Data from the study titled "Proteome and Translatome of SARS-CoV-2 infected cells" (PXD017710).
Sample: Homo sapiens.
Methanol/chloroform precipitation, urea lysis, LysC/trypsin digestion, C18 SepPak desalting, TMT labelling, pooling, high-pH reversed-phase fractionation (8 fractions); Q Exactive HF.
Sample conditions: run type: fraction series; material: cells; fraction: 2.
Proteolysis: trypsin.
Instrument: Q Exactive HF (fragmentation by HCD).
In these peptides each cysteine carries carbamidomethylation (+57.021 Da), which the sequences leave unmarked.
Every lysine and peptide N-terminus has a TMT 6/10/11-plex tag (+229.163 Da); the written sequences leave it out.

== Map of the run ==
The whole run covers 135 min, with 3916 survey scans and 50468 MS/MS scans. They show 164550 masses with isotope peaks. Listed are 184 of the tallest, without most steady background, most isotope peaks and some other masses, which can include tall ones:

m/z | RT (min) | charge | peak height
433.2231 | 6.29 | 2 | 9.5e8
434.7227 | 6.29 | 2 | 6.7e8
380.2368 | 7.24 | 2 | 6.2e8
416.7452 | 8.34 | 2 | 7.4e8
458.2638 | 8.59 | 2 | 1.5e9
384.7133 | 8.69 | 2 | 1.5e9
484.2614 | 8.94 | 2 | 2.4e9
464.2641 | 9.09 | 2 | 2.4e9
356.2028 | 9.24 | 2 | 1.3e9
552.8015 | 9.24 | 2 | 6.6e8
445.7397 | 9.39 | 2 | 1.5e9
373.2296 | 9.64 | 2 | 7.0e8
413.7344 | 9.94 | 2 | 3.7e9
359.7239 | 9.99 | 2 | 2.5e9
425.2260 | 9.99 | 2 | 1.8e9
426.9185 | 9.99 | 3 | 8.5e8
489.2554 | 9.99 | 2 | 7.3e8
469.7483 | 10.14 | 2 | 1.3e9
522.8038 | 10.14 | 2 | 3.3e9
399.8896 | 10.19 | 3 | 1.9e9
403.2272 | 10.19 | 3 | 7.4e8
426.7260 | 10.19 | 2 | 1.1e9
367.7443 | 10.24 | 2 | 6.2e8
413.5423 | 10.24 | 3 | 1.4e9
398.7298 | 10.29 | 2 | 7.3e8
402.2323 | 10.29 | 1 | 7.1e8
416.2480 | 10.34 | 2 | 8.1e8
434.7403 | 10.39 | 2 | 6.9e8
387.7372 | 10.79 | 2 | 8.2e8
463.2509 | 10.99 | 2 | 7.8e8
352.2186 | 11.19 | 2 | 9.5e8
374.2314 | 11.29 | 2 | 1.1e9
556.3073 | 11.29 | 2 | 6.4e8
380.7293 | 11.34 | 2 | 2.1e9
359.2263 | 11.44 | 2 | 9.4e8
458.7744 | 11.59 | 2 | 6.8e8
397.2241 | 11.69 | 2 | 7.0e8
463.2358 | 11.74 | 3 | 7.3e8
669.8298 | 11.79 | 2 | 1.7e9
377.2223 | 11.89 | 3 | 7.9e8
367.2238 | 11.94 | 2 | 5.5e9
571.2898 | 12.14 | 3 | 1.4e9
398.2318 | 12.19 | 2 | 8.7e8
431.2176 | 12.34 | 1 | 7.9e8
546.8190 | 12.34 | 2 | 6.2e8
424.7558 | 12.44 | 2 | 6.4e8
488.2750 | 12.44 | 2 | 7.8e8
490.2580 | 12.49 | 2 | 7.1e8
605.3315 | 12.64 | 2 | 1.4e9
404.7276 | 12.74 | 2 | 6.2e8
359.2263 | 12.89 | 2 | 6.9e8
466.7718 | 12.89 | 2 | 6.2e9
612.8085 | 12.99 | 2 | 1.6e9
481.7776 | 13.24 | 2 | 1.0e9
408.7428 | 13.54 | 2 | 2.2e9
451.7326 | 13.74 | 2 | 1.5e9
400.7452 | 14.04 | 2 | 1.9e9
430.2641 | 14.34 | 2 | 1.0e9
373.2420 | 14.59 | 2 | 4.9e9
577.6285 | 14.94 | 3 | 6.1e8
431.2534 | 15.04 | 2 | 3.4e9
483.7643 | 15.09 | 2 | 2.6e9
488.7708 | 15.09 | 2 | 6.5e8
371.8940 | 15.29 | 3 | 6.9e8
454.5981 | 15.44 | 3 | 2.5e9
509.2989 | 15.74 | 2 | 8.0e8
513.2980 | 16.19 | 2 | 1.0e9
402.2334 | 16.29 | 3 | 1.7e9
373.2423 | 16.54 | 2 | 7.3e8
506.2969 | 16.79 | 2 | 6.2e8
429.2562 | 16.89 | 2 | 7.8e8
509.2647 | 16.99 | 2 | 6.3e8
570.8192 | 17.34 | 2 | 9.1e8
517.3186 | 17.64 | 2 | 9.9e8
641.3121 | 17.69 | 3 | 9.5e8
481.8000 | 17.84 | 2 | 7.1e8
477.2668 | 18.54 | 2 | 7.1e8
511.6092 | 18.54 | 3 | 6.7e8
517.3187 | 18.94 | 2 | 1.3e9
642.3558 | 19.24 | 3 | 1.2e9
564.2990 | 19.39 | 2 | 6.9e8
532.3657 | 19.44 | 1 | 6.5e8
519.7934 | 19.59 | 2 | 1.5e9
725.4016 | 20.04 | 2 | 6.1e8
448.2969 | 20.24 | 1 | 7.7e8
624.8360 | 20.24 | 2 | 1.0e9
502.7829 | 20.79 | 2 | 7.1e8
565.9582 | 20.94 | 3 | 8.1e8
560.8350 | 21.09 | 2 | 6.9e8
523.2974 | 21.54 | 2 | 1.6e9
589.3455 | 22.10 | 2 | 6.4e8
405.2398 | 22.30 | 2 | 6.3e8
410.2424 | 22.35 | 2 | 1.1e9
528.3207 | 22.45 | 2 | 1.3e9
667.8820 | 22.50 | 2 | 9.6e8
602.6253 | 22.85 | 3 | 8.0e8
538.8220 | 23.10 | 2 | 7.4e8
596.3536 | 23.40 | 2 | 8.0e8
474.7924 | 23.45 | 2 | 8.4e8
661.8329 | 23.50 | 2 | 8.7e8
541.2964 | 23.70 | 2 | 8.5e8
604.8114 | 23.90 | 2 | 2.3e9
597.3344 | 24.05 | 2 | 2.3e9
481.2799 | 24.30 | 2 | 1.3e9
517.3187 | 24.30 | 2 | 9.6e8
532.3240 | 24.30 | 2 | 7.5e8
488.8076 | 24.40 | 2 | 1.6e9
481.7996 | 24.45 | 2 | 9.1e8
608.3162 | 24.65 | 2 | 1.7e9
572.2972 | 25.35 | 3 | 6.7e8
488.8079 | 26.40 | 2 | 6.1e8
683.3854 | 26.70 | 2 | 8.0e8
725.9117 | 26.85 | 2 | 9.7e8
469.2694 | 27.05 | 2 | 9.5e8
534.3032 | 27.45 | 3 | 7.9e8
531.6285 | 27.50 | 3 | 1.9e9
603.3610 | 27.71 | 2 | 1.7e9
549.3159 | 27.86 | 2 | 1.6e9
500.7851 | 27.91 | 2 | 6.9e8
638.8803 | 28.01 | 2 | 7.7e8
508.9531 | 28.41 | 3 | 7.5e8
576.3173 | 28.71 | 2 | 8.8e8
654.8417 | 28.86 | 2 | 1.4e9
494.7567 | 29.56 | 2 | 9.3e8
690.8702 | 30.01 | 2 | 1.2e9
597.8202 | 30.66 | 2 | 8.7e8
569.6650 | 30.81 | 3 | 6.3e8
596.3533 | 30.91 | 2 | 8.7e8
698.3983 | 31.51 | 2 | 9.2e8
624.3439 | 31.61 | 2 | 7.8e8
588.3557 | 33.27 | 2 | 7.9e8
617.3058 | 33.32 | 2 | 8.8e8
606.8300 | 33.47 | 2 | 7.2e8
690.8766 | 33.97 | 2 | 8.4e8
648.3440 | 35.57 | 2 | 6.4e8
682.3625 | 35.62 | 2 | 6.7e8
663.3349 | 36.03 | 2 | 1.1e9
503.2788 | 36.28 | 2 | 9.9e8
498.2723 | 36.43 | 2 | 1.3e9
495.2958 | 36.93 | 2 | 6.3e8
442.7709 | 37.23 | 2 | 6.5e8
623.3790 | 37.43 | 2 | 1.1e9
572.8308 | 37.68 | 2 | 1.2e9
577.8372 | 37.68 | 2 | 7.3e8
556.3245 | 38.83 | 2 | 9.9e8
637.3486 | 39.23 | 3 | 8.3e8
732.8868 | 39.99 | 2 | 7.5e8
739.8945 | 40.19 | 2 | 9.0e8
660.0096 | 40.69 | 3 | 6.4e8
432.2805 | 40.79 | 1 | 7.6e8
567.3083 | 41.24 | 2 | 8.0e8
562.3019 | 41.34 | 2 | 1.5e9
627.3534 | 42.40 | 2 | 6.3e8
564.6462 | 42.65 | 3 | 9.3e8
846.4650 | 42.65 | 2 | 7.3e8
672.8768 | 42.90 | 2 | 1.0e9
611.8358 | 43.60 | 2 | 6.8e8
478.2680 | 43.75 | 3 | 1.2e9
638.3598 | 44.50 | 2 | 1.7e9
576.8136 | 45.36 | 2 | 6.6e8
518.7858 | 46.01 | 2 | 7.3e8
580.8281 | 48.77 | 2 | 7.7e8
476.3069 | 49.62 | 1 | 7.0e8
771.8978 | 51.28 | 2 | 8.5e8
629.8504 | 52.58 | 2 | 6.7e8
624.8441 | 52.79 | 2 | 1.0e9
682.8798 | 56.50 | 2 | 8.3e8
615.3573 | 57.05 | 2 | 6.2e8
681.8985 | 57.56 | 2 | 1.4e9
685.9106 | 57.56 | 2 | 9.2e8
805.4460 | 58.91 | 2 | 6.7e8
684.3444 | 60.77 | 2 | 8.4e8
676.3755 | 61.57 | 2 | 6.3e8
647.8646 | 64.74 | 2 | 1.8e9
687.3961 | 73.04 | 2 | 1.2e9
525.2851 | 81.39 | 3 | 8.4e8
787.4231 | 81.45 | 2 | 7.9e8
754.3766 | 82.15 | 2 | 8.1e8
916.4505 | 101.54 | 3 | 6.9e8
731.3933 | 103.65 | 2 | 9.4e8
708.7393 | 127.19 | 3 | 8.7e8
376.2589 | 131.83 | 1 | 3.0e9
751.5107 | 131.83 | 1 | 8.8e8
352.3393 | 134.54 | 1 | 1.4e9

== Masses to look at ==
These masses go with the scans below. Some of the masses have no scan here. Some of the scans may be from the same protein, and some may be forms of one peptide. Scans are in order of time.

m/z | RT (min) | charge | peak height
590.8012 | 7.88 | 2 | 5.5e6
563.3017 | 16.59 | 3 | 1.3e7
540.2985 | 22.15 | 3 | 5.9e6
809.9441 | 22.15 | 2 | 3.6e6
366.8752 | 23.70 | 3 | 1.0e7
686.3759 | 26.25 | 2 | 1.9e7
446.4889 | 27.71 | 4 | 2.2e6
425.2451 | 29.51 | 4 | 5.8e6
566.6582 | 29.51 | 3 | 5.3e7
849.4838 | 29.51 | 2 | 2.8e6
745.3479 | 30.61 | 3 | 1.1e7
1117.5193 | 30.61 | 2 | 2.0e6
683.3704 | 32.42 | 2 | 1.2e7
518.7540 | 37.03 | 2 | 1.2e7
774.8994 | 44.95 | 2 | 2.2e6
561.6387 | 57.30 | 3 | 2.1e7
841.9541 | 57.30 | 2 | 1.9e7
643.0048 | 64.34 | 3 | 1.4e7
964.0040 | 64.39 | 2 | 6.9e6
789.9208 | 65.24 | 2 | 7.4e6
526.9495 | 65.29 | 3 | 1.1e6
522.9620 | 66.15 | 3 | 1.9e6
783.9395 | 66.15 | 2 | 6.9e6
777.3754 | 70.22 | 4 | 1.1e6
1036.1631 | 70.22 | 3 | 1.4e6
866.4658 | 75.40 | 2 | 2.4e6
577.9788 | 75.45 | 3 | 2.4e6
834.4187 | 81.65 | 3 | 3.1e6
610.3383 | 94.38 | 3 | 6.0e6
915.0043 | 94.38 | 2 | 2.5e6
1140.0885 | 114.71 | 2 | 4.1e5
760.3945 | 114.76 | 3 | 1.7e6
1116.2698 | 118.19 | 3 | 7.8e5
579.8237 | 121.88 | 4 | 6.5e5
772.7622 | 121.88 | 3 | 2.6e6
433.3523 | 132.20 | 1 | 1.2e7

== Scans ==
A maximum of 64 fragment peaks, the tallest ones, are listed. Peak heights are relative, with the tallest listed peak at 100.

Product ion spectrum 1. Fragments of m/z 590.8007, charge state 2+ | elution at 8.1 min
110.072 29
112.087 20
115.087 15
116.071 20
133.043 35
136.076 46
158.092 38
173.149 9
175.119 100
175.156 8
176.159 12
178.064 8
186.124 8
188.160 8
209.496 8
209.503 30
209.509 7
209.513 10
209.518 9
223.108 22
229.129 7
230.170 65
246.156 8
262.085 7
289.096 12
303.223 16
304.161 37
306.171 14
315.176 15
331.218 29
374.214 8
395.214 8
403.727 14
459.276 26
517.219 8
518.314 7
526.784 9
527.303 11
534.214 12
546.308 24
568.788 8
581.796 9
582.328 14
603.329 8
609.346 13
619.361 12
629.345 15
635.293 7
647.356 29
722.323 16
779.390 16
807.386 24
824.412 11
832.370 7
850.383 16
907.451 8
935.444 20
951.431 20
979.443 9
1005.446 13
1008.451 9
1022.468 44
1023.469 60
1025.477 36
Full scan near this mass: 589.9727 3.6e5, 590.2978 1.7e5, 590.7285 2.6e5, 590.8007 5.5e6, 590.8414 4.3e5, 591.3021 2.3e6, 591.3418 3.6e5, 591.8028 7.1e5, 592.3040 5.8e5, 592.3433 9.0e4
Candidate: TQSTCQAR
Estimated confidence: firm, 99%
Labelled peaks: 112.087: R-NH3 immonium; 133.043: C(cam) immonium; 158.092: y1-NH3+; 175.119: y1+; 229.129: y2-NH3+; 230.170: intact tag; 246.156: y2+; 303.223: a1+; 331.218: b1+; 374.214: y3+; 459.276: b2+; 517.219: y4-NH3+; 518.314: a3+; 546.308: b3+; 581.796: precursor-H2O++; 619.361: a4+; 629.345: b4-H2O+; 635.293: y5+; 647.356: b4+; 722.323: y6+; 779.390: a5+; 807.386: b5+; 832.370: y7-H2O+; 850.383: y7+; 907.451: a6+; 935.444: b6+

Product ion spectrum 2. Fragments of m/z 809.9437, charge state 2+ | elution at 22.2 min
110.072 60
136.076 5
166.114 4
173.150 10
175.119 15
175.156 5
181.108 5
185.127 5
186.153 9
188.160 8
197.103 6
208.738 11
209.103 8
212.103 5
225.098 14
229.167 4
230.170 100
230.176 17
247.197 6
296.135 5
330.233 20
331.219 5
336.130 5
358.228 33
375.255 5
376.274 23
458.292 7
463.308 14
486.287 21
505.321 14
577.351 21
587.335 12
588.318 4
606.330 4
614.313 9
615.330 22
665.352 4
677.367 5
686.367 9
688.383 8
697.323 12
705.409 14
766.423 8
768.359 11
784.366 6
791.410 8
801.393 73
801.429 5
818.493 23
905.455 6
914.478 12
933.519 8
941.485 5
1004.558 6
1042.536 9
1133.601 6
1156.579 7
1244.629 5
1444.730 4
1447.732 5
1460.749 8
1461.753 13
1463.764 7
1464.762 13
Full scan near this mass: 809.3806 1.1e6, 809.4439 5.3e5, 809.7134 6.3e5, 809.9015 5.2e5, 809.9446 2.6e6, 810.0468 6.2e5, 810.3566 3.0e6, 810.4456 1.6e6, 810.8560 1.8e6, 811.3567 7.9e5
Candidate: QQEADIQNSK
Estimated confidence: firm, 99%
Labelled peaks: 230.170: intact tag; 330.233: a1+; 358.228: b1+; 376.274: y1+; 458.292: a2+; 463.308: y2+; 486.287: b2+; 577.351: y3+; 587.335: a3+; 615.330: b3+; 686.367: b4+; 688.383: y4-NH3+; 705.409: y4+; 784.366: b5-NH3+; 801.393: b5+; 801.429: precursor-NH3++; 818.493: y5+; 914.478: b6+; 933.519: y6+; 1004.558: y7+; 1042.536: b7+; 1133.601: y8+; 1156.579: b8+; 1244.629: y9-NH3+

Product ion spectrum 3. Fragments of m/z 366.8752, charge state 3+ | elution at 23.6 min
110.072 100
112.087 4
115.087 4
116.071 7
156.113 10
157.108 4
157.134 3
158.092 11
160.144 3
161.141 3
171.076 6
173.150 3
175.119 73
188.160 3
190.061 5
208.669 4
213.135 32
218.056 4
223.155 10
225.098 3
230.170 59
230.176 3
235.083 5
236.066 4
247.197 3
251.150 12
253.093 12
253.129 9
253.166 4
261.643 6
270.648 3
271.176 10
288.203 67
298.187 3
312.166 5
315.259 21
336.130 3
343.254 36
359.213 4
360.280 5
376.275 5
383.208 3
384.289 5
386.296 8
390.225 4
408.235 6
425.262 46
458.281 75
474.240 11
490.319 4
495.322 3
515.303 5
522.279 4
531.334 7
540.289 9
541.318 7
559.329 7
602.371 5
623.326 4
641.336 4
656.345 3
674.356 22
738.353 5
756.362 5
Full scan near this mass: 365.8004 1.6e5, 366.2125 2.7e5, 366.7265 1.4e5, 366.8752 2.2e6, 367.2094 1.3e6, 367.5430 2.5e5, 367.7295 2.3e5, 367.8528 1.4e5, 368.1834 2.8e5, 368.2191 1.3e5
Candidate: LDTDHLR
Estimated confidence: firm, 99%
Labelled peaks: 110.072: H immonium; 112.087: R-NH3 immonium; 157.108: y1-H2O+; 158.092: y1-NH3+; 175.119: y1+; 213.135: y3++; 223.155: internal HL-CO; 225.098: internal DH-CO; 230.170: intact tag; 251.150: internal HL; 253.093: internal DH; 261.643: y4-H2O++; 270.648: y4++; 271.176: y2-NH3+; 288.203: y2+; 312.166: y5-H2O++; 315.259: a1+; 343.254: b1+; 408.235: y3-NH3+; 425.262: y3+; 458.281: b2+; 522.279: y4-H2O+; 531.334: a3+; 540.289: y4+; 541.318: b3-H2O+; 559.329: b3+; 623.326: y5-H2O+; 641.336: y5+; 656.345: b4-H2O+; 674.356: b4+; 738.353: y6-H2O+; 756.362: y6+

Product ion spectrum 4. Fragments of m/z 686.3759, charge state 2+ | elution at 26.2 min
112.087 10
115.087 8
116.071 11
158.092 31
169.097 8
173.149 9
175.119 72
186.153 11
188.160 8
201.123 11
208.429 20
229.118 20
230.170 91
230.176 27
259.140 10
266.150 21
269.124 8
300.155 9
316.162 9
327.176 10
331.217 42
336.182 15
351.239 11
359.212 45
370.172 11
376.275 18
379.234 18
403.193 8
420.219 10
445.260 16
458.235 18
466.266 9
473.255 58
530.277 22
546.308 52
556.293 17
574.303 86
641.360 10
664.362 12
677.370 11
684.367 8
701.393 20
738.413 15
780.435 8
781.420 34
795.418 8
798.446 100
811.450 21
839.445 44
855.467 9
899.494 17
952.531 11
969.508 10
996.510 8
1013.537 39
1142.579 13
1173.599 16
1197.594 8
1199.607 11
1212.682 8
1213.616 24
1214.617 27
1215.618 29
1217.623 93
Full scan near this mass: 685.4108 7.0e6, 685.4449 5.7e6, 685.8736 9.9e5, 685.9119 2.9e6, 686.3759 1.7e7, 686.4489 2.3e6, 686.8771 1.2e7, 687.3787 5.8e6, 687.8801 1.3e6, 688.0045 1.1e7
Candidate: ENTPPALSGTR
Estimated confidence: firm, 99%
Labelled peaks: 112.087: R-NH3 immonium; 158.092: y1-NH3+; 169.097: internal PA; 175.119: y1+; 201.123: internal LS; 230.170: intact tag; 259.140: y2-NH3+; 266.150: internal PPA; 316.162: y3-NH3+; 331.217: a1+; 359.212: b1+; 379.234: internal PPAL; 403.193: y4-NH3+; 420.219: y4+; 445.260: a2+; 466.266: internal PPALS; 473.255: b2+; 546.308: a3+; 556.293: b3-H2O+; 574.303: b3+; 677.370: precursor-H2O++; 684.367: y7-NH3+; 701.393: y7+; 780.435: y8-H2O+; 781.420: y8-NH3+; 798.446: y8+; 811.450: a6+; 839.445: b6+; 899.494: y9+; 952.531: b7+; 996.510: y10-NH3+; 1013.537: y10+

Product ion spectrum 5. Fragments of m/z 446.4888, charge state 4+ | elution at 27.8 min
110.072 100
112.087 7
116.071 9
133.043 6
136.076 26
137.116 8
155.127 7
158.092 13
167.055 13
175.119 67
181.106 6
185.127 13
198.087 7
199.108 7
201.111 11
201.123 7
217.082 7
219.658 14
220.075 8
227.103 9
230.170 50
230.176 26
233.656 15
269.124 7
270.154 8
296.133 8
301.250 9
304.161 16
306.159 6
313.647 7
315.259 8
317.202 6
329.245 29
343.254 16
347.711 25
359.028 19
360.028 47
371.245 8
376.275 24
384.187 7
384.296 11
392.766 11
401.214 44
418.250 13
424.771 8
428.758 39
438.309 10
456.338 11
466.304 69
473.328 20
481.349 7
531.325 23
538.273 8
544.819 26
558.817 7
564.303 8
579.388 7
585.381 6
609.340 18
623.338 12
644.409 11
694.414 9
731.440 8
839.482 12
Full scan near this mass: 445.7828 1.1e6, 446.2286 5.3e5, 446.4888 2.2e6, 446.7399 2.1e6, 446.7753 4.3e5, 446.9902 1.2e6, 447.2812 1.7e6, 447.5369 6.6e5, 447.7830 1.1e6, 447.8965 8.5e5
Candidate: LIERDPYEHPER
Estimated confidence: firm, 99%
Labelled peaks: 110.072: H immonium; 112.087: R-NH3 immonium; 136.076: Y immonium; 158.092: y1-NH3+; 175.119: y1+; 201.111: y3++; 230.170: intact tag; 304.161: y2+; 315.259: a1+; 343.254: b1+; 371.245: b4++; 384.187: y3-NH3+; 401.214: y3+; 428.758: b5++; 456.338: b2+; 538.273: y4+; 558.817: b7++; 585.381: b3+; 623.338: b8++; 839.482: b5-NH3+

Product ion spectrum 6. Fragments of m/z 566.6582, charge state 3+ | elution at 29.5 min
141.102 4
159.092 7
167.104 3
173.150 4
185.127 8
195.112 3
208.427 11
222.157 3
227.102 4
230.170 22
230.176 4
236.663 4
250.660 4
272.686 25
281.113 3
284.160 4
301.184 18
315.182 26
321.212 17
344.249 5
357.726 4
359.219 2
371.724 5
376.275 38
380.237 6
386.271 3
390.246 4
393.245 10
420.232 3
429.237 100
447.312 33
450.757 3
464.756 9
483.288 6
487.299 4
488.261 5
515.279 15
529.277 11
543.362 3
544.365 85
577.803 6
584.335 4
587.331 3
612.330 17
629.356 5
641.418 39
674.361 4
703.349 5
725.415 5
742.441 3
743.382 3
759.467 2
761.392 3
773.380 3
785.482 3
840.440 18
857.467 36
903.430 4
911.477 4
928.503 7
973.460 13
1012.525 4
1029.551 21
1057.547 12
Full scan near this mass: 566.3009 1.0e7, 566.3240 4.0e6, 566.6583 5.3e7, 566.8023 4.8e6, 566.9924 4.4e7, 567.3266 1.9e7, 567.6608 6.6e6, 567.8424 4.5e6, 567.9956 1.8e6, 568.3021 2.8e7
Candidate: RNEIDAEPPAK
Estimated confidence: firm, 99%
Labelled peaks: 195.112: internal PP; 227.102: internal EP; 230.170: intact tag; 250.660: b2++; 272.686: y3++; 315.182: b3++; 321.212: y4++; 371.724: b4++; 376.275: y1+; 386.271: b1+; 420.232: b5-H2O++; 429.237: b5++; 447.312: y2+; 464.756: b6++; 483.288: b2-NH3+; 529.277: b7++; 544.365: y3+; 577.803: b8++; 612.330: b3-NH3+; 629.356: b3+; 641.418: y4+; 725.415: b4-NH3+; 742.441: b4+; 840.440: b5-NH3+; 857.467: b5+; 911.477: b6-NH3+; 928.503: b6+; 1029.551: a7+; 1057.547: b7+

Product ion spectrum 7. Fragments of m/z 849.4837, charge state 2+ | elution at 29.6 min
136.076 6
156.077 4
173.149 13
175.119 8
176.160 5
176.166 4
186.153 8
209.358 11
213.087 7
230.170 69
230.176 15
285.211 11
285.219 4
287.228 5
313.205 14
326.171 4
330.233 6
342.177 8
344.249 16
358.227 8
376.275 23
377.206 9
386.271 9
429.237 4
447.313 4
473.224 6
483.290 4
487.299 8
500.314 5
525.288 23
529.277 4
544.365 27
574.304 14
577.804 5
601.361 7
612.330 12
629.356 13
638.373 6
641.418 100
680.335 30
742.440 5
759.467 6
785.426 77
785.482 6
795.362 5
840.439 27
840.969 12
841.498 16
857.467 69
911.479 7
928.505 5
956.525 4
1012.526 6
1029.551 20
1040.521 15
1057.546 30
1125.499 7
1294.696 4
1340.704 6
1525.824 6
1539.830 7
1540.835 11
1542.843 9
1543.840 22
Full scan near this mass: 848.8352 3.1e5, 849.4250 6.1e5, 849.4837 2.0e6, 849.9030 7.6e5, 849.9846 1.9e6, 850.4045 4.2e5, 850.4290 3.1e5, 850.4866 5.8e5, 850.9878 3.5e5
Same neutral mass as scan 6, at another charge and at about the same time. Recurring here: that scan's b6+, b7+, b7++, b8++, y1+, y2+, y3+ and y4+.
Candidate: RNEIDAEPPAK
Estimated confidence: firm, 99%
Labelled peaks: 230.170: intact tag; 376.275: y1+; 386.271: b1+; 429.237: b5++; 447.313: y2+; 483.290: b2-NH3+; 500.314: b2+; 529.277: b7++; 544.365: y3+; 577.804: b8++; 601.361: a3+; 612.330: b3-NH3+; 629.356: b3+; 641.418: y4+; 742.440: b4+; 840.439: b5-NH3+; 840.969: precursor-NH3++; 841.498: y6+; 857.467: b5+; 911.479: b6-NH3+; 928.505: b6+; 956.525: y7+; 1029.551: a7+; 1040.521: b7-NH3+; 1057.546: b7+

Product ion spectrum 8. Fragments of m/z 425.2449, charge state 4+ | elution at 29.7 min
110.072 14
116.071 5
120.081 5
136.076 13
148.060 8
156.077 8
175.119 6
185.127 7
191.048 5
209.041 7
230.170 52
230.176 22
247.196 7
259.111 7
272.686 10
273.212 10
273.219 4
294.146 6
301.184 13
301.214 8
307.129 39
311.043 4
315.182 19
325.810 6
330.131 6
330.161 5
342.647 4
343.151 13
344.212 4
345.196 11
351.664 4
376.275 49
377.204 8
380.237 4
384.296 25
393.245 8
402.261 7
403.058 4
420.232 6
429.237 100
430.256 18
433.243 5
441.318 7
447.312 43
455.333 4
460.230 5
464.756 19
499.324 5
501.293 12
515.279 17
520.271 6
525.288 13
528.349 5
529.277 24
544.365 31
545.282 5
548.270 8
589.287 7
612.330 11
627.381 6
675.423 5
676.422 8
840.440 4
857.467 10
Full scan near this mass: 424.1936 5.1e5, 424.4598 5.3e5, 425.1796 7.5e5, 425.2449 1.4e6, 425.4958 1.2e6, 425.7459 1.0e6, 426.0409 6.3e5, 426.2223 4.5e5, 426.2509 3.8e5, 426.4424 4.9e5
Same neutral mass as scan 6, in a different charge state and at about the same time. The peaks in common include scan 6's b5+, b5++, b6++, b7++, y1+, y2+, y3+ and y3++.
Candidate: RNEIDAEPPAK
Estimated confidence: firm, 99%
Labelled peaks: 230.170: intact tag; 272.686: y3++; 315.182: b3++; 376.275: y1+; 420.232: b5-H2O++; 429.237: b5++; 447.312: y2+; 464.756: b6++; 520.271: b7-H2O++; 529.277: b7++; 544.365: y3+; 612.330: b3-NH3+; 840.440: b5-NH3+; 857.467: b5+

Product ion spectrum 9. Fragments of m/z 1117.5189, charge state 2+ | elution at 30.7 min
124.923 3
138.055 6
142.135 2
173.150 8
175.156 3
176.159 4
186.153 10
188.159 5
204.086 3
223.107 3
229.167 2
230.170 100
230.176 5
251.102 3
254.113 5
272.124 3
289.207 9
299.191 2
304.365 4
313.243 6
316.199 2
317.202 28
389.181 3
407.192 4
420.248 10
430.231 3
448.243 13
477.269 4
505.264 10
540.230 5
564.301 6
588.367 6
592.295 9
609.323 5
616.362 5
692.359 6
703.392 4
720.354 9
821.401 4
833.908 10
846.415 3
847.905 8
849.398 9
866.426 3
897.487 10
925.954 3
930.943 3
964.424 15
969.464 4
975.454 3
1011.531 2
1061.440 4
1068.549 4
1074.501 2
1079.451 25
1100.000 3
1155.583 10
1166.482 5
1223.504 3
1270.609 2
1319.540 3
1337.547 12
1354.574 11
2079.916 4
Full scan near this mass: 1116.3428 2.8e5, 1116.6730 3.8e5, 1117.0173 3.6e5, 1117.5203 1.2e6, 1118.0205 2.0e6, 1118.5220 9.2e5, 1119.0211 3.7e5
Candidate: SMGSQEDDSGNKPSSYS
Estimated confidence: firm, 99%
Labelled peaks: 230.170: intact tag; 251.102: y2-H2O+; 254.113: internal PSS-H2O; 272.124: internal PSS; 289.207: a1+; 317.202: b1+; 420.248: a2+; 430.231: b2-H2O+; 448.243: b2+; 477.269: a3+; 505.264: b3+; 540.230: y5+; 564.301: a4+; 592.295: b4+; 616.362: internal SGNK; 692.359: a5+; 720.354: b5+; 821.401: a6+; 847.905: b12++; 849.398: b6+; 897.487: y6+; 930.943: b14-H2O++; 964.424: b7+; 1011.531: y7+; 1061.440: b8-H2O+; 1068.549: y8+; 1079.451: b8+; 1155.583: y9+; 1166.482: b9+; 1223.504: b10+; 1270.609: y10+; 1319.540: b11-H2O+; 1337.547: b11+

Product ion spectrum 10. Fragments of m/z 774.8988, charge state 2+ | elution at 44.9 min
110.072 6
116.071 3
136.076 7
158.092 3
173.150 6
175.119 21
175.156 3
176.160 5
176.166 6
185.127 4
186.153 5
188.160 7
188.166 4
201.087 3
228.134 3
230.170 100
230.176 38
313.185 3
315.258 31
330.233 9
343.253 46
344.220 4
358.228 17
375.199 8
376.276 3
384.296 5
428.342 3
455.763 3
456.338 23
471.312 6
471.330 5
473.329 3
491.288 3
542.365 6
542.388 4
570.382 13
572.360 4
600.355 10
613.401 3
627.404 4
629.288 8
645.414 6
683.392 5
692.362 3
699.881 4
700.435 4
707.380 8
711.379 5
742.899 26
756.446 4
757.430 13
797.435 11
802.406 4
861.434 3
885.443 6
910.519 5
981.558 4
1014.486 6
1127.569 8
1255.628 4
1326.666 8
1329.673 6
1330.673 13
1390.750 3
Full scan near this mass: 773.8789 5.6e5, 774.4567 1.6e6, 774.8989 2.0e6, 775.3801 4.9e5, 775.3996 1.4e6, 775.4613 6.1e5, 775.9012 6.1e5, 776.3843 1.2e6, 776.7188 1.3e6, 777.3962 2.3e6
Candidate: QLEM[+15.9949]NLAEAER
Estimated confidence: good, 90%
Labelled peaks: 158.092: y1-NH3+; 175.119: y1+; 230.170: intact tag; 330.233: a1+; 358.228: b1+; 375.199: y3+; 471.312: b2+; 572.360: a3+; 600.355: b3+; 683.392: b4-CH4SO+; 742.899: precursor-CH4SO++; 797.435: b5-CH4SO+; 802.406: y7+; 861.434: b5+; 885.443: y8-CH4SO+; 910.519: b6-CH4SO+; 981.558: b7-CH4SO+; 1014.486: y9-CH4SO+; 1127.569: y10-CH4SO+

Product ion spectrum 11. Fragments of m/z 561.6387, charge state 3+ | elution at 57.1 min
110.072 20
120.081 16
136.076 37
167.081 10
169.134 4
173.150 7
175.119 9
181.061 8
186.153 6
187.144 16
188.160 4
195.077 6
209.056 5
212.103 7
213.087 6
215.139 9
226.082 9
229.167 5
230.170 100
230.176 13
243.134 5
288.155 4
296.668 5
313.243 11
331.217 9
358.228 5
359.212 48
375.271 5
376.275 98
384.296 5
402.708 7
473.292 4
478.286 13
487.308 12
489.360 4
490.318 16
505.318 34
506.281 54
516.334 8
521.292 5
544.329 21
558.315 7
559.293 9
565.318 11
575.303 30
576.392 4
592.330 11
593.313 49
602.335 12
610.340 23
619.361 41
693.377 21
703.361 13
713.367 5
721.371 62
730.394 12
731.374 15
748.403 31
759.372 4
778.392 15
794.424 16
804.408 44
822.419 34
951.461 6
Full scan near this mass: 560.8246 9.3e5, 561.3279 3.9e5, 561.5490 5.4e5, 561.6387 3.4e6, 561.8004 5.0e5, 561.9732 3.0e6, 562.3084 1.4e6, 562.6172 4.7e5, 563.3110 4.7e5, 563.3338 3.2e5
Candidate: EFSQTLENEK
Estimated confidence: firm, 99%
Labelled peaks: 120.081: F immonium; 187.144: internal TL-CO; 215.139: internal TL; 230.170: intact tag; 243.134: internal LE; 331.217: a1+; 359.212: b1+; 376.275: y1+; 478.286: a2+; 487.308: y2-H2O+; 505.318: y2+; 506.281: b2+; 565.318: a3+; 575.303: b3-H2O+; 593.313: b3+; 602.335: y3-NH3+; 619.361: y3+; 693.377: a4+; 703.361: b4-H2O+; 721.371: b4+; 730.394: y4-H2O+; 731.374: y4-NH3+; 748.403: y4+; 794.424: a5+; 804.408: b5-H2O+; 822.419: b5+

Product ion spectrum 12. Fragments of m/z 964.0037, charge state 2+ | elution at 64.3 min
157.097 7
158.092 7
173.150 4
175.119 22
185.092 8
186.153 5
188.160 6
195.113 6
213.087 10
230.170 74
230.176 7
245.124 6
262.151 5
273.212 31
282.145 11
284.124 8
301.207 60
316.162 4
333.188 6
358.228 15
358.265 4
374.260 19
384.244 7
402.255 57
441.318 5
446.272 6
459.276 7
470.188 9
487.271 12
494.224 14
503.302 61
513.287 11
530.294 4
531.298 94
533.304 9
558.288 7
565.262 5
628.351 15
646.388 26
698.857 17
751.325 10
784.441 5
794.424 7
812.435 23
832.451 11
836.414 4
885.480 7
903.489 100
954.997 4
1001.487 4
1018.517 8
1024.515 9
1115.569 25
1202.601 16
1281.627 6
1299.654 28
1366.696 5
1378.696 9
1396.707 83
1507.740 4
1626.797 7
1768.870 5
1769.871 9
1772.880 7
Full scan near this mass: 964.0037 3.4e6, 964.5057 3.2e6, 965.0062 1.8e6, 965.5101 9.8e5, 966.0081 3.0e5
Candidate: ATEPPSPDAGELSLASR
Estimated confidence: firm, 99%
Labelled peaks: 157.097: internal PS-CO; 158.092: y1-NH3+; 175.119: y1+; 185.092: internal PS; 195.113: internal PP; 213.087: internal PD; 230.170: intact tag; 245.124: y2-NH3+; 262.151: y2+; 273.212: a1+; 282.145: internal PPS; 284.124: internal PDA; 301.207: b1+; 316.162: y3-NH3+; 333.188: y3+; 374.260: a2+; 384.244: b2-H2O+; 402.255: b2+; 446.272: y4+; 470.188: internal PDAGE; 494.224: internal PPSPD; 503.302: a3+; 513.287: b3-H2O+; 531.298: b3+; 533.304: y5+; 558.288: y11++; 565.262: internal PPSPDA; 628.351: b4+; 646.388: y6+; 698.857: y14++; 784.441: a6+; 794.424: b6-H2O+; 812.435: b6+; 832.451: y8+; 885.480: y9-H2O+; 903.489: y9+; 954.997: precursor-H2O++; 1001.487: y10-NH3+; 1018.517: y10+; 1024.515: b8+; 1115.569: y11+; 1202.601: y12+; 1281.627: b11+; 1299.654: y13+; 1378.696: y14-H2O+; 1396.707: y14+; 1507.740: y15-H2O+; 1626.797: y16+

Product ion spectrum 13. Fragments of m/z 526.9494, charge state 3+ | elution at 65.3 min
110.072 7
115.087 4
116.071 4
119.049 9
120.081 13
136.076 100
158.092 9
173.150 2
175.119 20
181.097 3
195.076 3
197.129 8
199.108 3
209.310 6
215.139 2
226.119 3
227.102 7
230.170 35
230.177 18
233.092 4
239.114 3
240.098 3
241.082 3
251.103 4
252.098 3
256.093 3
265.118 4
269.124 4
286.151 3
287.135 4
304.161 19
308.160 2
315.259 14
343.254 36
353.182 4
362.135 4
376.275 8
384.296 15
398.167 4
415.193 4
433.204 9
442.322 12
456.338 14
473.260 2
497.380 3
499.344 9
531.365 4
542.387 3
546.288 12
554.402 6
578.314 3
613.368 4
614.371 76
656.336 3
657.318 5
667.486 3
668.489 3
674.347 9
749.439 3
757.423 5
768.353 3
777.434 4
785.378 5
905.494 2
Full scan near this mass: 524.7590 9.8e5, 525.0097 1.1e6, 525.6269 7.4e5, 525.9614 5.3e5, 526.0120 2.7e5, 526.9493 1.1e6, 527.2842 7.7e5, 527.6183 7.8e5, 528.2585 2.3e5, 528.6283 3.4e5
Candidate: IVGDYQQLEER
Estimated confidence: firm, 99%
Labelled peaks: 136.076: Y immonium; 158.092: y1-NH3+; 175.119: y1+; 230.170: intact tag; 286.151: y2-H2O+; 287.135: y2-NH3+; 304.161: y2+; 315.259: a1+; 343.254: b1+; 415.193: y3-H2O+; 433.204: y3+; 442.322: b2+; 499.344: b3+; 546.288: y4+; 614.371: b4+; 656.336: y5-H2O+; 657.318: y5-NH3+; 674.347: y5+; 749.439: a5+; 777.434: b5+; 785.378: y6-NH3+; 905.494: b6+

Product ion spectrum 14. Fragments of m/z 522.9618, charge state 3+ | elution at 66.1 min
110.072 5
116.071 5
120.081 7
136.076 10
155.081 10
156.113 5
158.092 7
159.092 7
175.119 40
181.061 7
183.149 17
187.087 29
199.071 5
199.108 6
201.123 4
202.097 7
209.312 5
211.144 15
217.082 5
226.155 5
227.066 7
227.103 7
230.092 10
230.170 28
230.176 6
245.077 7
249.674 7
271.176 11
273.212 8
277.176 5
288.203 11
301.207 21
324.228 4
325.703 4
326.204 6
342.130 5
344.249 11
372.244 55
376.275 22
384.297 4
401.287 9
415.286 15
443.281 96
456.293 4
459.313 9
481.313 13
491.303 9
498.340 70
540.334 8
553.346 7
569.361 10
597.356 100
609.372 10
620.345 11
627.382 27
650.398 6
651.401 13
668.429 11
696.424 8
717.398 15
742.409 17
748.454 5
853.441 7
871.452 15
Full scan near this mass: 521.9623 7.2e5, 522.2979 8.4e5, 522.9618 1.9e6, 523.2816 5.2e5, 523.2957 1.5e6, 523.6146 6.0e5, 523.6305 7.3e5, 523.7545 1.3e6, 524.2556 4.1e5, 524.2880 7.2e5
Candidate: AAAPGVEDEPLLR
Estimated confidence: firm, 99%
Labelled peaks: 155.081: internal PG; 158.092: y1-NH3+; 175.119: y1+; 183.149: internal PL-CO; 199.108: internal EP-CO; 211.144: internal PL; 217.082: internal ED-CO; 227.066: internal ED-H2O; 227.103: internal EP; 230.170: intact tag; 245.077: internal ED; 249.674: y4++; 271.176: y2-NH3+; 273.212: a1+; 288.203: y2+; 301.207: b1+; 324.228: internal PLL; 342.130: internal DEP; 344.249: a2+; 372.244: b2+; 401.287: y3+; 415.286: a3+; 443.281: b3+; 481.313: y4-NH3+; 498.340: y4+; 540.334: b4+; 569.361: a5+; 597.356: b5+; 609.372: y5-H2O+; 627.382: y5+; 668.429: a6+; 696.424: b6+; 742.409: y6+; 853.441: y7-H2O+; 871.452: y7+

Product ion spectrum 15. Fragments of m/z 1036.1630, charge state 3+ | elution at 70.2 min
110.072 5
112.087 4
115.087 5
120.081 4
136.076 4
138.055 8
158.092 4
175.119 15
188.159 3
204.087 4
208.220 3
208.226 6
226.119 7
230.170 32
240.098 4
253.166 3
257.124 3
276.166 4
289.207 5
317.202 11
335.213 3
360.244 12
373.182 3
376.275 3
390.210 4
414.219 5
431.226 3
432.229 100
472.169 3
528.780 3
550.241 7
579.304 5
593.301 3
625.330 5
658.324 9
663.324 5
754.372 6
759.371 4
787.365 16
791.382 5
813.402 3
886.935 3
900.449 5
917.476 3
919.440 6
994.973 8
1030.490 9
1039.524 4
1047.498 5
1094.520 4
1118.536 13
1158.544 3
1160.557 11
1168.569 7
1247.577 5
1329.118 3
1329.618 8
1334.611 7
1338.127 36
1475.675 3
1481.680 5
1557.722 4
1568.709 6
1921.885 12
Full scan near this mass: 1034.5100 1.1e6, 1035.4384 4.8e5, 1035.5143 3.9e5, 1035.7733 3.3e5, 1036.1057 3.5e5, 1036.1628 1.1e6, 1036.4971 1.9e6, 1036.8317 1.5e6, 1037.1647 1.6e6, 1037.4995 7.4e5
Candidate: SDPEELREPQQSFSEAQQQLCNTR
Estimated confidence: firm, 99%
Labelled peaks: 112.087: R-NH3 immonium; 120.081: F immonium; 158.092: y1-NH3+; 175.119: y1+; 226.119: internal PQ; 230.170: intact tag; 257.124: internal QQ; 276.166: y2+; 289.207: a1+; 317.202: b1+; 373.182: y3-NH3+; 390.210: y3+; 414.219: b2-H2O+; 432.229: b2+; 528.780: b7++; 550.241: y4+; 593.301: b8++; 625.330: internal PEELR; 658.324: b4+; 663.324: y5+; 754.372: internal PEELRE; 759.371: a5+; 787.365: b5+; 791.382: y6+; 813.402: b12++; 886.935: b13++; 900.449: b6+; 919.440: y7+; 994.973: b15++; 1030.490: b16++; 1039.524: b7-NH3+; 1047.498: y8+; 1094.520: b17++; 1118.536: y9+; 1158.544: b18++; 1160.557: y19++; 1168.569: b8-NH3+; 1247.577: y10+; 1329.118: y22-H2O++; 1329.618: y22-NH3++; 1334.611: y11+; 1338.127: y22++; 1481.680: y12+; 1568.709: y13+; 1921.885: y16+

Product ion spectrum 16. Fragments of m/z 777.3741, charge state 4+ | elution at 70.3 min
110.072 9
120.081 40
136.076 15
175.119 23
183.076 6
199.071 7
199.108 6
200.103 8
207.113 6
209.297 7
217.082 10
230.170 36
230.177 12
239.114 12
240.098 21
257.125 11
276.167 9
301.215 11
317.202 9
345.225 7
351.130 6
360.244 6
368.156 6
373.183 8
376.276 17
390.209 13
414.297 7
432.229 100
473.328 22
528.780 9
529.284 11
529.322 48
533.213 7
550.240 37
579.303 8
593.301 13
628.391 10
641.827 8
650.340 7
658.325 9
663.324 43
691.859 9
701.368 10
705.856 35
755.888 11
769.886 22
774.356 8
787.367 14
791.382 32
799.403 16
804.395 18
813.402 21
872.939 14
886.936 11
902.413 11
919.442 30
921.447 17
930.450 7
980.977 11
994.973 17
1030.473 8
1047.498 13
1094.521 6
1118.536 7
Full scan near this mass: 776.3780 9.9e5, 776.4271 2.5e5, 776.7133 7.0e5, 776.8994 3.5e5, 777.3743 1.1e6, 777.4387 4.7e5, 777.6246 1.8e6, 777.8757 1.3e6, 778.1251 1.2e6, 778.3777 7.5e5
The same neutral mass as scan 15, at another charge and at about the same time. The peaks in common include scan 15's y2+, y3+, y4+, y5+, y6+, y7+, y8+ and y9+.
Candidate: SDPEELREPQQSFSEAQQQLCNTR
Estimated confidence: firm, 99%
Labelled peaks: 120.081: F immonium; 175.119: y1+; 199.071: internal SE-H2O; 200.103: internal AQ; 217.082: internal SE; 230.170: intact tag; 257.125: internal QQ; 276.167: y2+; 317.202: b1+; 373.183: y3-NH3+; 390.209: y3+; 432.229: b2+; 528.780: b7++; 529.284: b3+; 533.213: y4-NH3+; 550.240: y4+; 593.301: b8++; 641.827: b9++; 658.325: b4+; 663.324: y5+; 705.856: b10++; 769.886: b11++; 774.356: y6-NH3+; 787.367: b5+; 791.382: y6+; 804.395: b12-H2O++; 813.402: b12++; 886.936: b13++; 902.413: y7-NH3+; 919.442: y7+; 921.447: b14-H2O++; 930.450: b14++; 994.973: b15++; 1047.498: y8+; 1094.521: b17++; 1118.536: y9+

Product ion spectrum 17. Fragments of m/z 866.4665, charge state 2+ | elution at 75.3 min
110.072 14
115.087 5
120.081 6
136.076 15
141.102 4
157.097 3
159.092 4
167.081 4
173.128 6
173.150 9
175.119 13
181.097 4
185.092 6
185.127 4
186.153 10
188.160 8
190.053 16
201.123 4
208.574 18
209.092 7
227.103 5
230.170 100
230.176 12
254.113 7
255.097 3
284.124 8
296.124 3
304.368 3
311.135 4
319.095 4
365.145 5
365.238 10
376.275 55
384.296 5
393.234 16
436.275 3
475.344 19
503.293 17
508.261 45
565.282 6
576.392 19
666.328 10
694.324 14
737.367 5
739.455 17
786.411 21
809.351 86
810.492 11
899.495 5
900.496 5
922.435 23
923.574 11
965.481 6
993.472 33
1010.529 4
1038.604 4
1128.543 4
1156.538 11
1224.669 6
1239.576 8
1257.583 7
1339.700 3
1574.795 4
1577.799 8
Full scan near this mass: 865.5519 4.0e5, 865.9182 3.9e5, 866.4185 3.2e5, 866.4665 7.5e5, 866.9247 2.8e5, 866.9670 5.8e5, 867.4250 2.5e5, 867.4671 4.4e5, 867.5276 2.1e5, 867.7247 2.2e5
Candidate: YDGEDLAYTVK
Estimated confidence: firm, 99%
Labelled peaks: 136.076: Y immonium; 173.128: internal TV-CO; 185.127: internal LA; 201.123: internal TV; 230.170: intact tag; 365.238: a1+; 376.275: y1+; 393.234: b1+; 475.344: y2+; 508.261: b2+; 565.282: b3+; 576.392: y3+; 666.328: a4+; 694.324: b4+; 739.455: y4+; 809.351: b5+; 810.492: y5+; 922.435: b6+; 923.574: y6+; 965.481: a7+; 993.472: b7+; 1038.604: y7+; 1128.543: a8+; 1156.538: b8+; 1224.669: y9+; 1239.576: b9-H2O+; 1257.583: b9+; 1339.700: y10+

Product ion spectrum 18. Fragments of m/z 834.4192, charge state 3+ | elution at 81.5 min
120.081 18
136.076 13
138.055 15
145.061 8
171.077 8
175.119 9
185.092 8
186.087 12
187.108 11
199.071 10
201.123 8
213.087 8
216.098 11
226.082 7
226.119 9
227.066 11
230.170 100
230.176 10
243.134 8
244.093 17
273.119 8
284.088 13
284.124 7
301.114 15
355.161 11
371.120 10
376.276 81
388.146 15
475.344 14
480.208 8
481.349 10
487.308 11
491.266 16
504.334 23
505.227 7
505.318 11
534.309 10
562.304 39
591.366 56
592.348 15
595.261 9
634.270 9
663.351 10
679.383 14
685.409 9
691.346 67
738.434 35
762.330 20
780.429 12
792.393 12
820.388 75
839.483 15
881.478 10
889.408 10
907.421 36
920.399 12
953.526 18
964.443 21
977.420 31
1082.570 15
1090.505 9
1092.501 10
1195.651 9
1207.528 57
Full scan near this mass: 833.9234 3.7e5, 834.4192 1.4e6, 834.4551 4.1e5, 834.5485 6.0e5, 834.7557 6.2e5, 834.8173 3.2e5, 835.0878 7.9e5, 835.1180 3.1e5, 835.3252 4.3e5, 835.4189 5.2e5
Candidate: SSSAEESGQDVLENTFSQK
Estimated confidence: firm, 99%
Labelled peaks: 120.081: F immonium; 145.061: internal SG; 186.087: internal GQ; 216.098: internal NT; 230.170: intact tag; 243.134: internal LE; 244.093: internal QD; 273.119: internal SGQ; 301.114: internal GQD; 376.276: y1+; 388.146: internal SGQD; 487.308: y2-NH3+; 491.266: b3+; 504.334: y2+; 534.309: a4+; 562.304: b4+; 591.366: y3+; 663.351: a5+; 691.346: b5+; 738.434: y4+; 792.393: a6+; 820.388: b6+; 839.483: y5+; 889.408: b7-H2O+; 907.421: b7+; 953.526: y6+; 964.443: b8+; 1082.570: y7+; 1092.501: b9+; 1195.651: y8+; 1207.528: b10+

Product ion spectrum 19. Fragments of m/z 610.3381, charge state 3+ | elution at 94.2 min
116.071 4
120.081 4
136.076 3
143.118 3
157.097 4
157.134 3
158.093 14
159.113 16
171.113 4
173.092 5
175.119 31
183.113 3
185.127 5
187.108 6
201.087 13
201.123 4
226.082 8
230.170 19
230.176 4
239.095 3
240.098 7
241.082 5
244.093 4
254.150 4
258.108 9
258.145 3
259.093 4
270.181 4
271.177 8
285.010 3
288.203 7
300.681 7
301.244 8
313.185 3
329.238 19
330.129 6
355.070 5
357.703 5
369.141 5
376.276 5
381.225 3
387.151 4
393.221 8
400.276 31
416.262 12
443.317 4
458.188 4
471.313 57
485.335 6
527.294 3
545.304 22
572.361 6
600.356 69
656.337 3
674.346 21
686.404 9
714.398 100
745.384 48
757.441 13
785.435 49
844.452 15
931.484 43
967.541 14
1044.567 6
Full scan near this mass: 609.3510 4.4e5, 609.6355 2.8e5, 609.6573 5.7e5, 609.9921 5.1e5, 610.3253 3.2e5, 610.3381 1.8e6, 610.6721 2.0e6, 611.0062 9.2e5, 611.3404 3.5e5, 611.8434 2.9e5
Candidate: VAAENALSVAEEQIR
Estimated confidence: firm, 99%
Labelled peaks: 143.118: internal VA-CO; 157.134: internal AL-CO; 158.093: y1-NH3+; 159.113: internal SV-CO; 171.113: internal VA; 173.092: internal AE-CO; 175.119: y1+; 183.113: internal LS-H2O; 185.127: internal AL; 187.108: internal SV; 201.087: internal AE; 201.123: internal LS; 226.082: internal EN-H2O; 230.170: intact tag; 240.098: internal EQ-H2O; 241.082: internal EE-H2O; 244.093: internal EN; 258.108: internal EQ; 258.145: internal SVA; 259.093: internal EE; 271.177: y2-NH3+; 288.203: y2+; 301.244: a1+; 329.238: b1+; 330.129: internal AEE; 369.141: internal EEQ-H2O; 387.151: internal EEQ; 400.276: b2+; 416.262: y3+; 443.317: a3+; 458.188: internal AEEQ; 471.313: b3+; 527.294: y4-H2O+; 545.304: y4+; 572.361: a4+; 600.356: b4+; 656.337: y5-H2O+; 674.346: y5+; 686.404: a5+; 714.398: b5+; 745.384: y6+; 757.441: a6+; 785.435: b6+; 844.452: y7+; 931.484: y8+; 967.541: b8-H2O+; 1044.567: y9+

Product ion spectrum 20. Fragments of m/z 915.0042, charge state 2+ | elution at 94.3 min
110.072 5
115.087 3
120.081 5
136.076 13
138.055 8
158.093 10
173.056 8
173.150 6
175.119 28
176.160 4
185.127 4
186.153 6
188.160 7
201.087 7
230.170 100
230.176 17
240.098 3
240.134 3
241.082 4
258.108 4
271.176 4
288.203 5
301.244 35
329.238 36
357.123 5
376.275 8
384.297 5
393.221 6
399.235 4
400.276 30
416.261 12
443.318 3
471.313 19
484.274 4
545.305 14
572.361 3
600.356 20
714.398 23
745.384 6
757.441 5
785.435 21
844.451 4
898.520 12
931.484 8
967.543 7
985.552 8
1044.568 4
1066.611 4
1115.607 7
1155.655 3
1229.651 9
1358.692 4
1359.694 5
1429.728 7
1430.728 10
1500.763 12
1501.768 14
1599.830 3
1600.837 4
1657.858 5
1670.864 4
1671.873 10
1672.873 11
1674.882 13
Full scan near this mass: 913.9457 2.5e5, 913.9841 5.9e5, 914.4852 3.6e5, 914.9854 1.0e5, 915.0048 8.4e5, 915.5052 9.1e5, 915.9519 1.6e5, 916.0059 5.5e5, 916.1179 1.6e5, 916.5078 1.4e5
Same neutral mass as scan 19, in a different charge state and at about the same time. The peaks in common include scan 19's y1+, y2+, y3+, y4+, y6+, y7+, y8+ and y9+.
Candidate: VAAENALSVAEEQIR
Estimated confidence: firm, 99%
Labelled peaks: 158.093: y1-NH3+; 175.119: y1+; 185.127: internal AL; 201.087: internal AE; 230.170: intact tag; 240.098: internal EQ-H2O; 258.108: internal EQ; 271.176: y2-NH3+; 288.203: y2+; 301.244: a1+; 329.238: b1+; 399.235: y3-NH3+; 400.276: b2+; 416.261: y3+; 443.318: a3+; 471.313: b3+; 545.305: y4+; 572.361: a4+; 600.356: b4+; 714.398: b5+; 745.384: y6+; 757.441: a6+; 785.435: b6+; 844.451: y7+; 898.520: b7+; 931.484: y8+; 967.543: b8-H2O+; 985.552: b8+; 1044.568: y9+; 1066.611: b9-H2O+; 1115.607: y10+; 1155.655: b10+; 1229.651: y11+; 1358.692: y12+; 1359.694: y12+ isotope; 1429.728: y13+; 1430.728: y13+ isotope; 1500.763: y14+; 1501.768: y14+ isotope

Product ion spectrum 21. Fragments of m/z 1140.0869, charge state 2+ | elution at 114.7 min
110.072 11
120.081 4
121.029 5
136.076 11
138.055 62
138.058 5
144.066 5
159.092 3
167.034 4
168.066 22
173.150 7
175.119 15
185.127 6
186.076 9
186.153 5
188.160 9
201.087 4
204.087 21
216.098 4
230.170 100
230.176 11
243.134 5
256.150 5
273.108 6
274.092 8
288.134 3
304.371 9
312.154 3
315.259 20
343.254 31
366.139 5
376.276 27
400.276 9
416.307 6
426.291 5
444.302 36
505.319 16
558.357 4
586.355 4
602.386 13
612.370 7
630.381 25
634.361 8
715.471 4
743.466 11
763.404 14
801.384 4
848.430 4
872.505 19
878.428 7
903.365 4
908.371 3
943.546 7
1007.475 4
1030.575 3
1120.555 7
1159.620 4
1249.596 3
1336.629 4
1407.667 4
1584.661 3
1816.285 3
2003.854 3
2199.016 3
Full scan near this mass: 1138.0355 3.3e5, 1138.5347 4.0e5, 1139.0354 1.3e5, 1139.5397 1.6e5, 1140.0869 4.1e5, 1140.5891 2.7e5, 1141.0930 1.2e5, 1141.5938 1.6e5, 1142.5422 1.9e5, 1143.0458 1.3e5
Candidate: LTWLEASEIEDEEEK
Estimated confidence: firm, 99%
Labelled peaks: 159.092: W immonium; 201.087: internal EA; 230.170: intact tag; 243.134: internal LE; 288.134: internal TW; 315.259: a1+; 343.254: b1+; 376.276: y1+; 416.307: a2+; 426.291: b2-H2O+; 444.302: b2+; 505.319: y2+; 602.386: a3+; 612.370: b3-H2O+; 630.381: b3+; 634.361: y3+; 715.471: a4+; 743.466: b4+; 763.404: y4+; 872.505: b5+; 878.428: y5+; 943.546: b6+; 1007.475: y6+; 1030.575: b7+; 1120.555: y7+; 1159.620: b8+; 1249.596: y8+; 1336.629: y9+; 1407.667: y10+

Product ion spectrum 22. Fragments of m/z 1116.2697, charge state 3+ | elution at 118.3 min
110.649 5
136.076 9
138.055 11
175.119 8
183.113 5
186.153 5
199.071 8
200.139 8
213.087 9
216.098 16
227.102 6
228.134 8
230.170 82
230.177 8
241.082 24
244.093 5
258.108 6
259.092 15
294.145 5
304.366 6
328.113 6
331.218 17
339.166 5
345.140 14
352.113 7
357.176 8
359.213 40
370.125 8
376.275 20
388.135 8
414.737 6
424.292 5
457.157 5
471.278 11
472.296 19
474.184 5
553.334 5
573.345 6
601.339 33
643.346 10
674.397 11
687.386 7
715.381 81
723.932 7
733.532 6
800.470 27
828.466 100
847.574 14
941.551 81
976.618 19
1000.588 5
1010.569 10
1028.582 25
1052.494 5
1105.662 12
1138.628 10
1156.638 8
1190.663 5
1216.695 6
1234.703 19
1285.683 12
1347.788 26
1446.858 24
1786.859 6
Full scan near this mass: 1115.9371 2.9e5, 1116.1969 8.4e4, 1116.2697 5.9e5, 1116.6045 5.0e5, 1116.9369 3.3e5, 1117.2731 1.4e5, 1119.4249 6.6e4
Candidate: ELENLLSQEEEENIVLEEENKK picked at isotope +1
Estimated confidence: firm, 99%
Labelled peaks: 200.139: internal NL-CO; 216.098: internal SQ; 228.134: internal NL; 230.170: intact tag; 241.082: internal EE-H2O; 244.093: internal EN; 258.108: internal QE; 259.092: internal EE; 331.218: a1+; 339.166: internal LEN-H2O; 345.140: internal SQE; 357.176: internal LEN; 359.213: b1+; 370.125: internal EEE-H2O; 376.275: y1+; 388.135: internal EEE; 424.292: y3++; 472.296: b2+; 474.184: internal SQEE; 553.334: y5++; 573.345: a3+; 601.339: b3+; 674.397: y7++; 687.386: a4+; 715.381: b4+; 723.932: y8++; 733.532: y2+; 800.470: a5+; 828.466: b5+; 847.574: y3+; 941.551: b6+; 976.618: y4+; 1000.588: a7+; 1010.569: b7-H2O+; 1028.582: b7+; 1105.662: y5+; 1138.628: b8-H2O+; 1156.638: b8+; 1216.695: y6-H2O+; 1234.703: y6+; 1285.683: b9+; 1347.788: y7+; 1446.858: y8+; 1786.859: b13+

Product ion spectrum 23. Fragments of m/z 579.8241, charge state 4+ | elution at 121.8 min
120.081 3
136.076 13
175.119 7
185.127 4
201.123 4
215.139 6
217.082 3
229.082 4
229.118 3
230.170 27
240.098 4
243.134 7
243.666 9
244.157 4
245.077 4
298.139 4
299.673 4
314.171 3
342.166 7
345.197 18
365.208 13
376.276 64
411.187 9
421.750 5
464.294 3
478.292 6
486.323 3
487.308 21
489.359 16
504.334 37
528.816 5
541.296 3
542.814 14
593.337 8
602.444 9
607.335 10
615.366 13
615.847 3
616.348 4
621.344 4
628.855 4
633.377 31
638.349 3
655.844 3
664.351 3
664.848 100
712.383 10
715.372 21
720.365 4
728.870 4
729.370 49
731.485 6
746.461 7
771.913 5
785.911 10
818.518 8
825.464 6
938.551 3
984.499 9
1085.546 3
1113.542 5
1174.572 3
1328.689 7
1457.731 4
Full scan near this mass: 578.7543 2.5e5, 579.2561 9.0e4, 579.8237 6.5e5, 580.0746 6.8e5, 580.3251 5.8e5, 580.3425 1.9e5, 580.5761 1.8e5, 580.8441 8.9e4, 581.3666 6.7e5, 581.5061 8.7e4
Candidate: DIRDLLEEDELLEQK
Estimated confidence: firm, 99%
Labelled peaks: 201.123: internal DL-CO; 215.139: internal LE-CO; 217.082: internal ED-CO; 229.118: internal DL; 230.170: intact tag; 243.134: internal LE; 244.157: y2-NH3++; 245.077: internal ED; 345.197: b1+; 365.208: b4++; 376.276: y1+; 421.750: b5++; 478.292: b6++; 486.323: y2-H2O+; 487.308: y2-NH3+; 504.334: y2+; 542.814: b7++; 607.335: b8++; 615.366: y3-H2O+; 616.348: y3-NH3+; 633.377: y3+; 655.844: b9-H2O++; 664.848: b9++; 712.383: b4-NH3+; 720.365: b10-H2O++; 729.370: b10++; 746.461: y4+; 785.911: b11++; 825.464: b5-NH3+; 938.551: b6-NH3+; 1328.689: b9+; 1457.731: b10+

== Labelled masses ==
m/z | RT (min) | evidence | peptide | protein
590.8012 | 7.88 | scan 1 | TQSTCQAR | PTPN23
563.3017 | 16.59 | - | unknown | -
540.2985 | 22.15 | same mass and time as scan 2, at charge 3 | QQEADIQNSK | GOLGB1
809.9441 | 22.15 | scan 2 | QQEADIQNSK | GOLGB1
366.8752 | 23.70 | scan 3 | LDTDHLR | ARAP1
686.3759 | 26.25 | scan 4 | ENTPPALSGTR | RRM2
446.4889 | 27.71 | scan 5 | LIERDPYEHPER | PTPN23
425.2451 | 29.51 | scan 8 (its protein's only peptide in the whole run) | RNEIDAEPPAK | BRIX1 (rests on one peptide)
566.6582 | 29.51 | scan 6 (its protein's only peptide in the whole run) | RNEIDAEPPAK | BRIX1 (rests on one peptide)
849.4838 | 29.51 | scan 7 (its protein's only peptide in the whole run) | RNEIDAEPPAK | BRIX1 (rests on one peptide)
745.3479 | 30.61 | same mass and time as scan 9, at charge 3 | SMGSQEDDSGNKPSSYS | COPS3
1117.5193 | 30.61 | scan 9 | SMGSQEDDSGNKPSSYS | COPS3
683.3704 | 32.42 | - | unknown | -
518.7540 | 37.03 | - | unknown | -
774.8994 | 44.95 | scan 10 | QLEM[+15.9949]NLAEAER | GOLGB1
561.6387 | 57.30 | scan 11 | EFSQTLENEK | GOLGB1
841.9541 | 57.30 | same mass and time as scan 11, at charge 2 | EFSQTLENEK | GOLGB1
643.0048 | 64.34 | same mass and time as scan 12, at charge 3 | ATEPPSPDAGELSLASR | SUPV3L1
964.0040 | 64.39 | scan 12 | ATEPPSPDAGELSLASR | SUPV3L1
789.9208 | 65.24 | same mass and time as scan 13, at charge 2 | IVGDYQQLEER | GOLGB1
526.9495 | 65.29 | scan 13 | IVGDYQQLEER | GOLGB1
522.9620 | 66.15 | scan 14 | AAAPGVEDEPLLR | RRM2
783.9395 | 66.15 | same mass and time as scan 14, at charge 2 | AAAPGVEDEPLLR | RRM2
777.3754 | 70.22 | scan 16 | SDPEELREPQQSFSEAQQQLCNTR | GOLGB1
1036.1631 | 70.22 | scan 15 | SDPEELREPQQSFSEAQQQLCNTR | GOLGB1
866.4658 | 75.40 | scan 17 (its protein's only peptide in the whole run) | YDGEDLAYTVK | FNDC3A (rests on one peptide)
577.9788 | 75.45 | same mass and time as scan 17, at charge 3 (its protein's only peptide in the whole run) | YDGEDLAYTVK | FNDC3A (rests on one peptide)
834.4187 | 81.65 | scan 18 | SSSAEESGQDVLENTFSQK | GOLGB1
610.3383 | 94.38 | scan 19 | VAAENALSVAEEQIR | GOLGB1
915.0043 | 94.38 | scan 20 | VAAENALSVAEEQIR | GOLGB1
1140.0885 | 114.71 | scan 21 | LTWLEASEIEDEEEK | ARAP1
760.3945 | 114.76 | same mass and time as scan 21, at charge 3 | LTWLEASEIEDEEEK | ARAP1
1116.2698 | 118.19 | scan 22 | ELENLLSQEEEENIVLEEENKK picked at isotope +1 | GOLGB1
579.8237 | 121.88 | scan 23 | DIRDLLEEDELLEQK | PTPN23
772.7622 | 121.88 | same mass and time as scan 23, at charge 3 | DIRDLLEEDELLEQK | PTPN23
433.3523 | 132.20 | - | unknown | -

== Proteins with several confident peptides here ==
- Scans 1, 5 and 23: 3 peptides of Tyrosine-protein phosphatase non-receptor type 23 (PTPN23, Q9H3S7). These scans cover residues 458-472, 693-700 and 1159-1170 of its 1636 residues.
- Scans 2, 10, 11, 13, 15, 16, 18, 19, 20 and 22: 8 peptides of Golgin subfamily B member 1 (GOLGB1, Q14789). These scans cover residues 537-555, 768-778, 1861-1870, 2344-2353, 2412-2433, 2476-2486, 3124-3147 and 3165-3179 of its 3259 residues.
- Scans 3 and 21: 2 peptides of Arf-GAP with Rho-GAP domain, ANK repeat and PH domain-containing protein 1 (ARAP1, Q96P48). These scans cover residues 352-358 and 1049-1063 of its 1450 residues.
- Scans 4 and 14: 2 peptides of Ribonucleoside-diphosphate reductase subunit M2 (RRM2, P31350). These scans cover residues 31-41 and 62-74 of its 389 residues.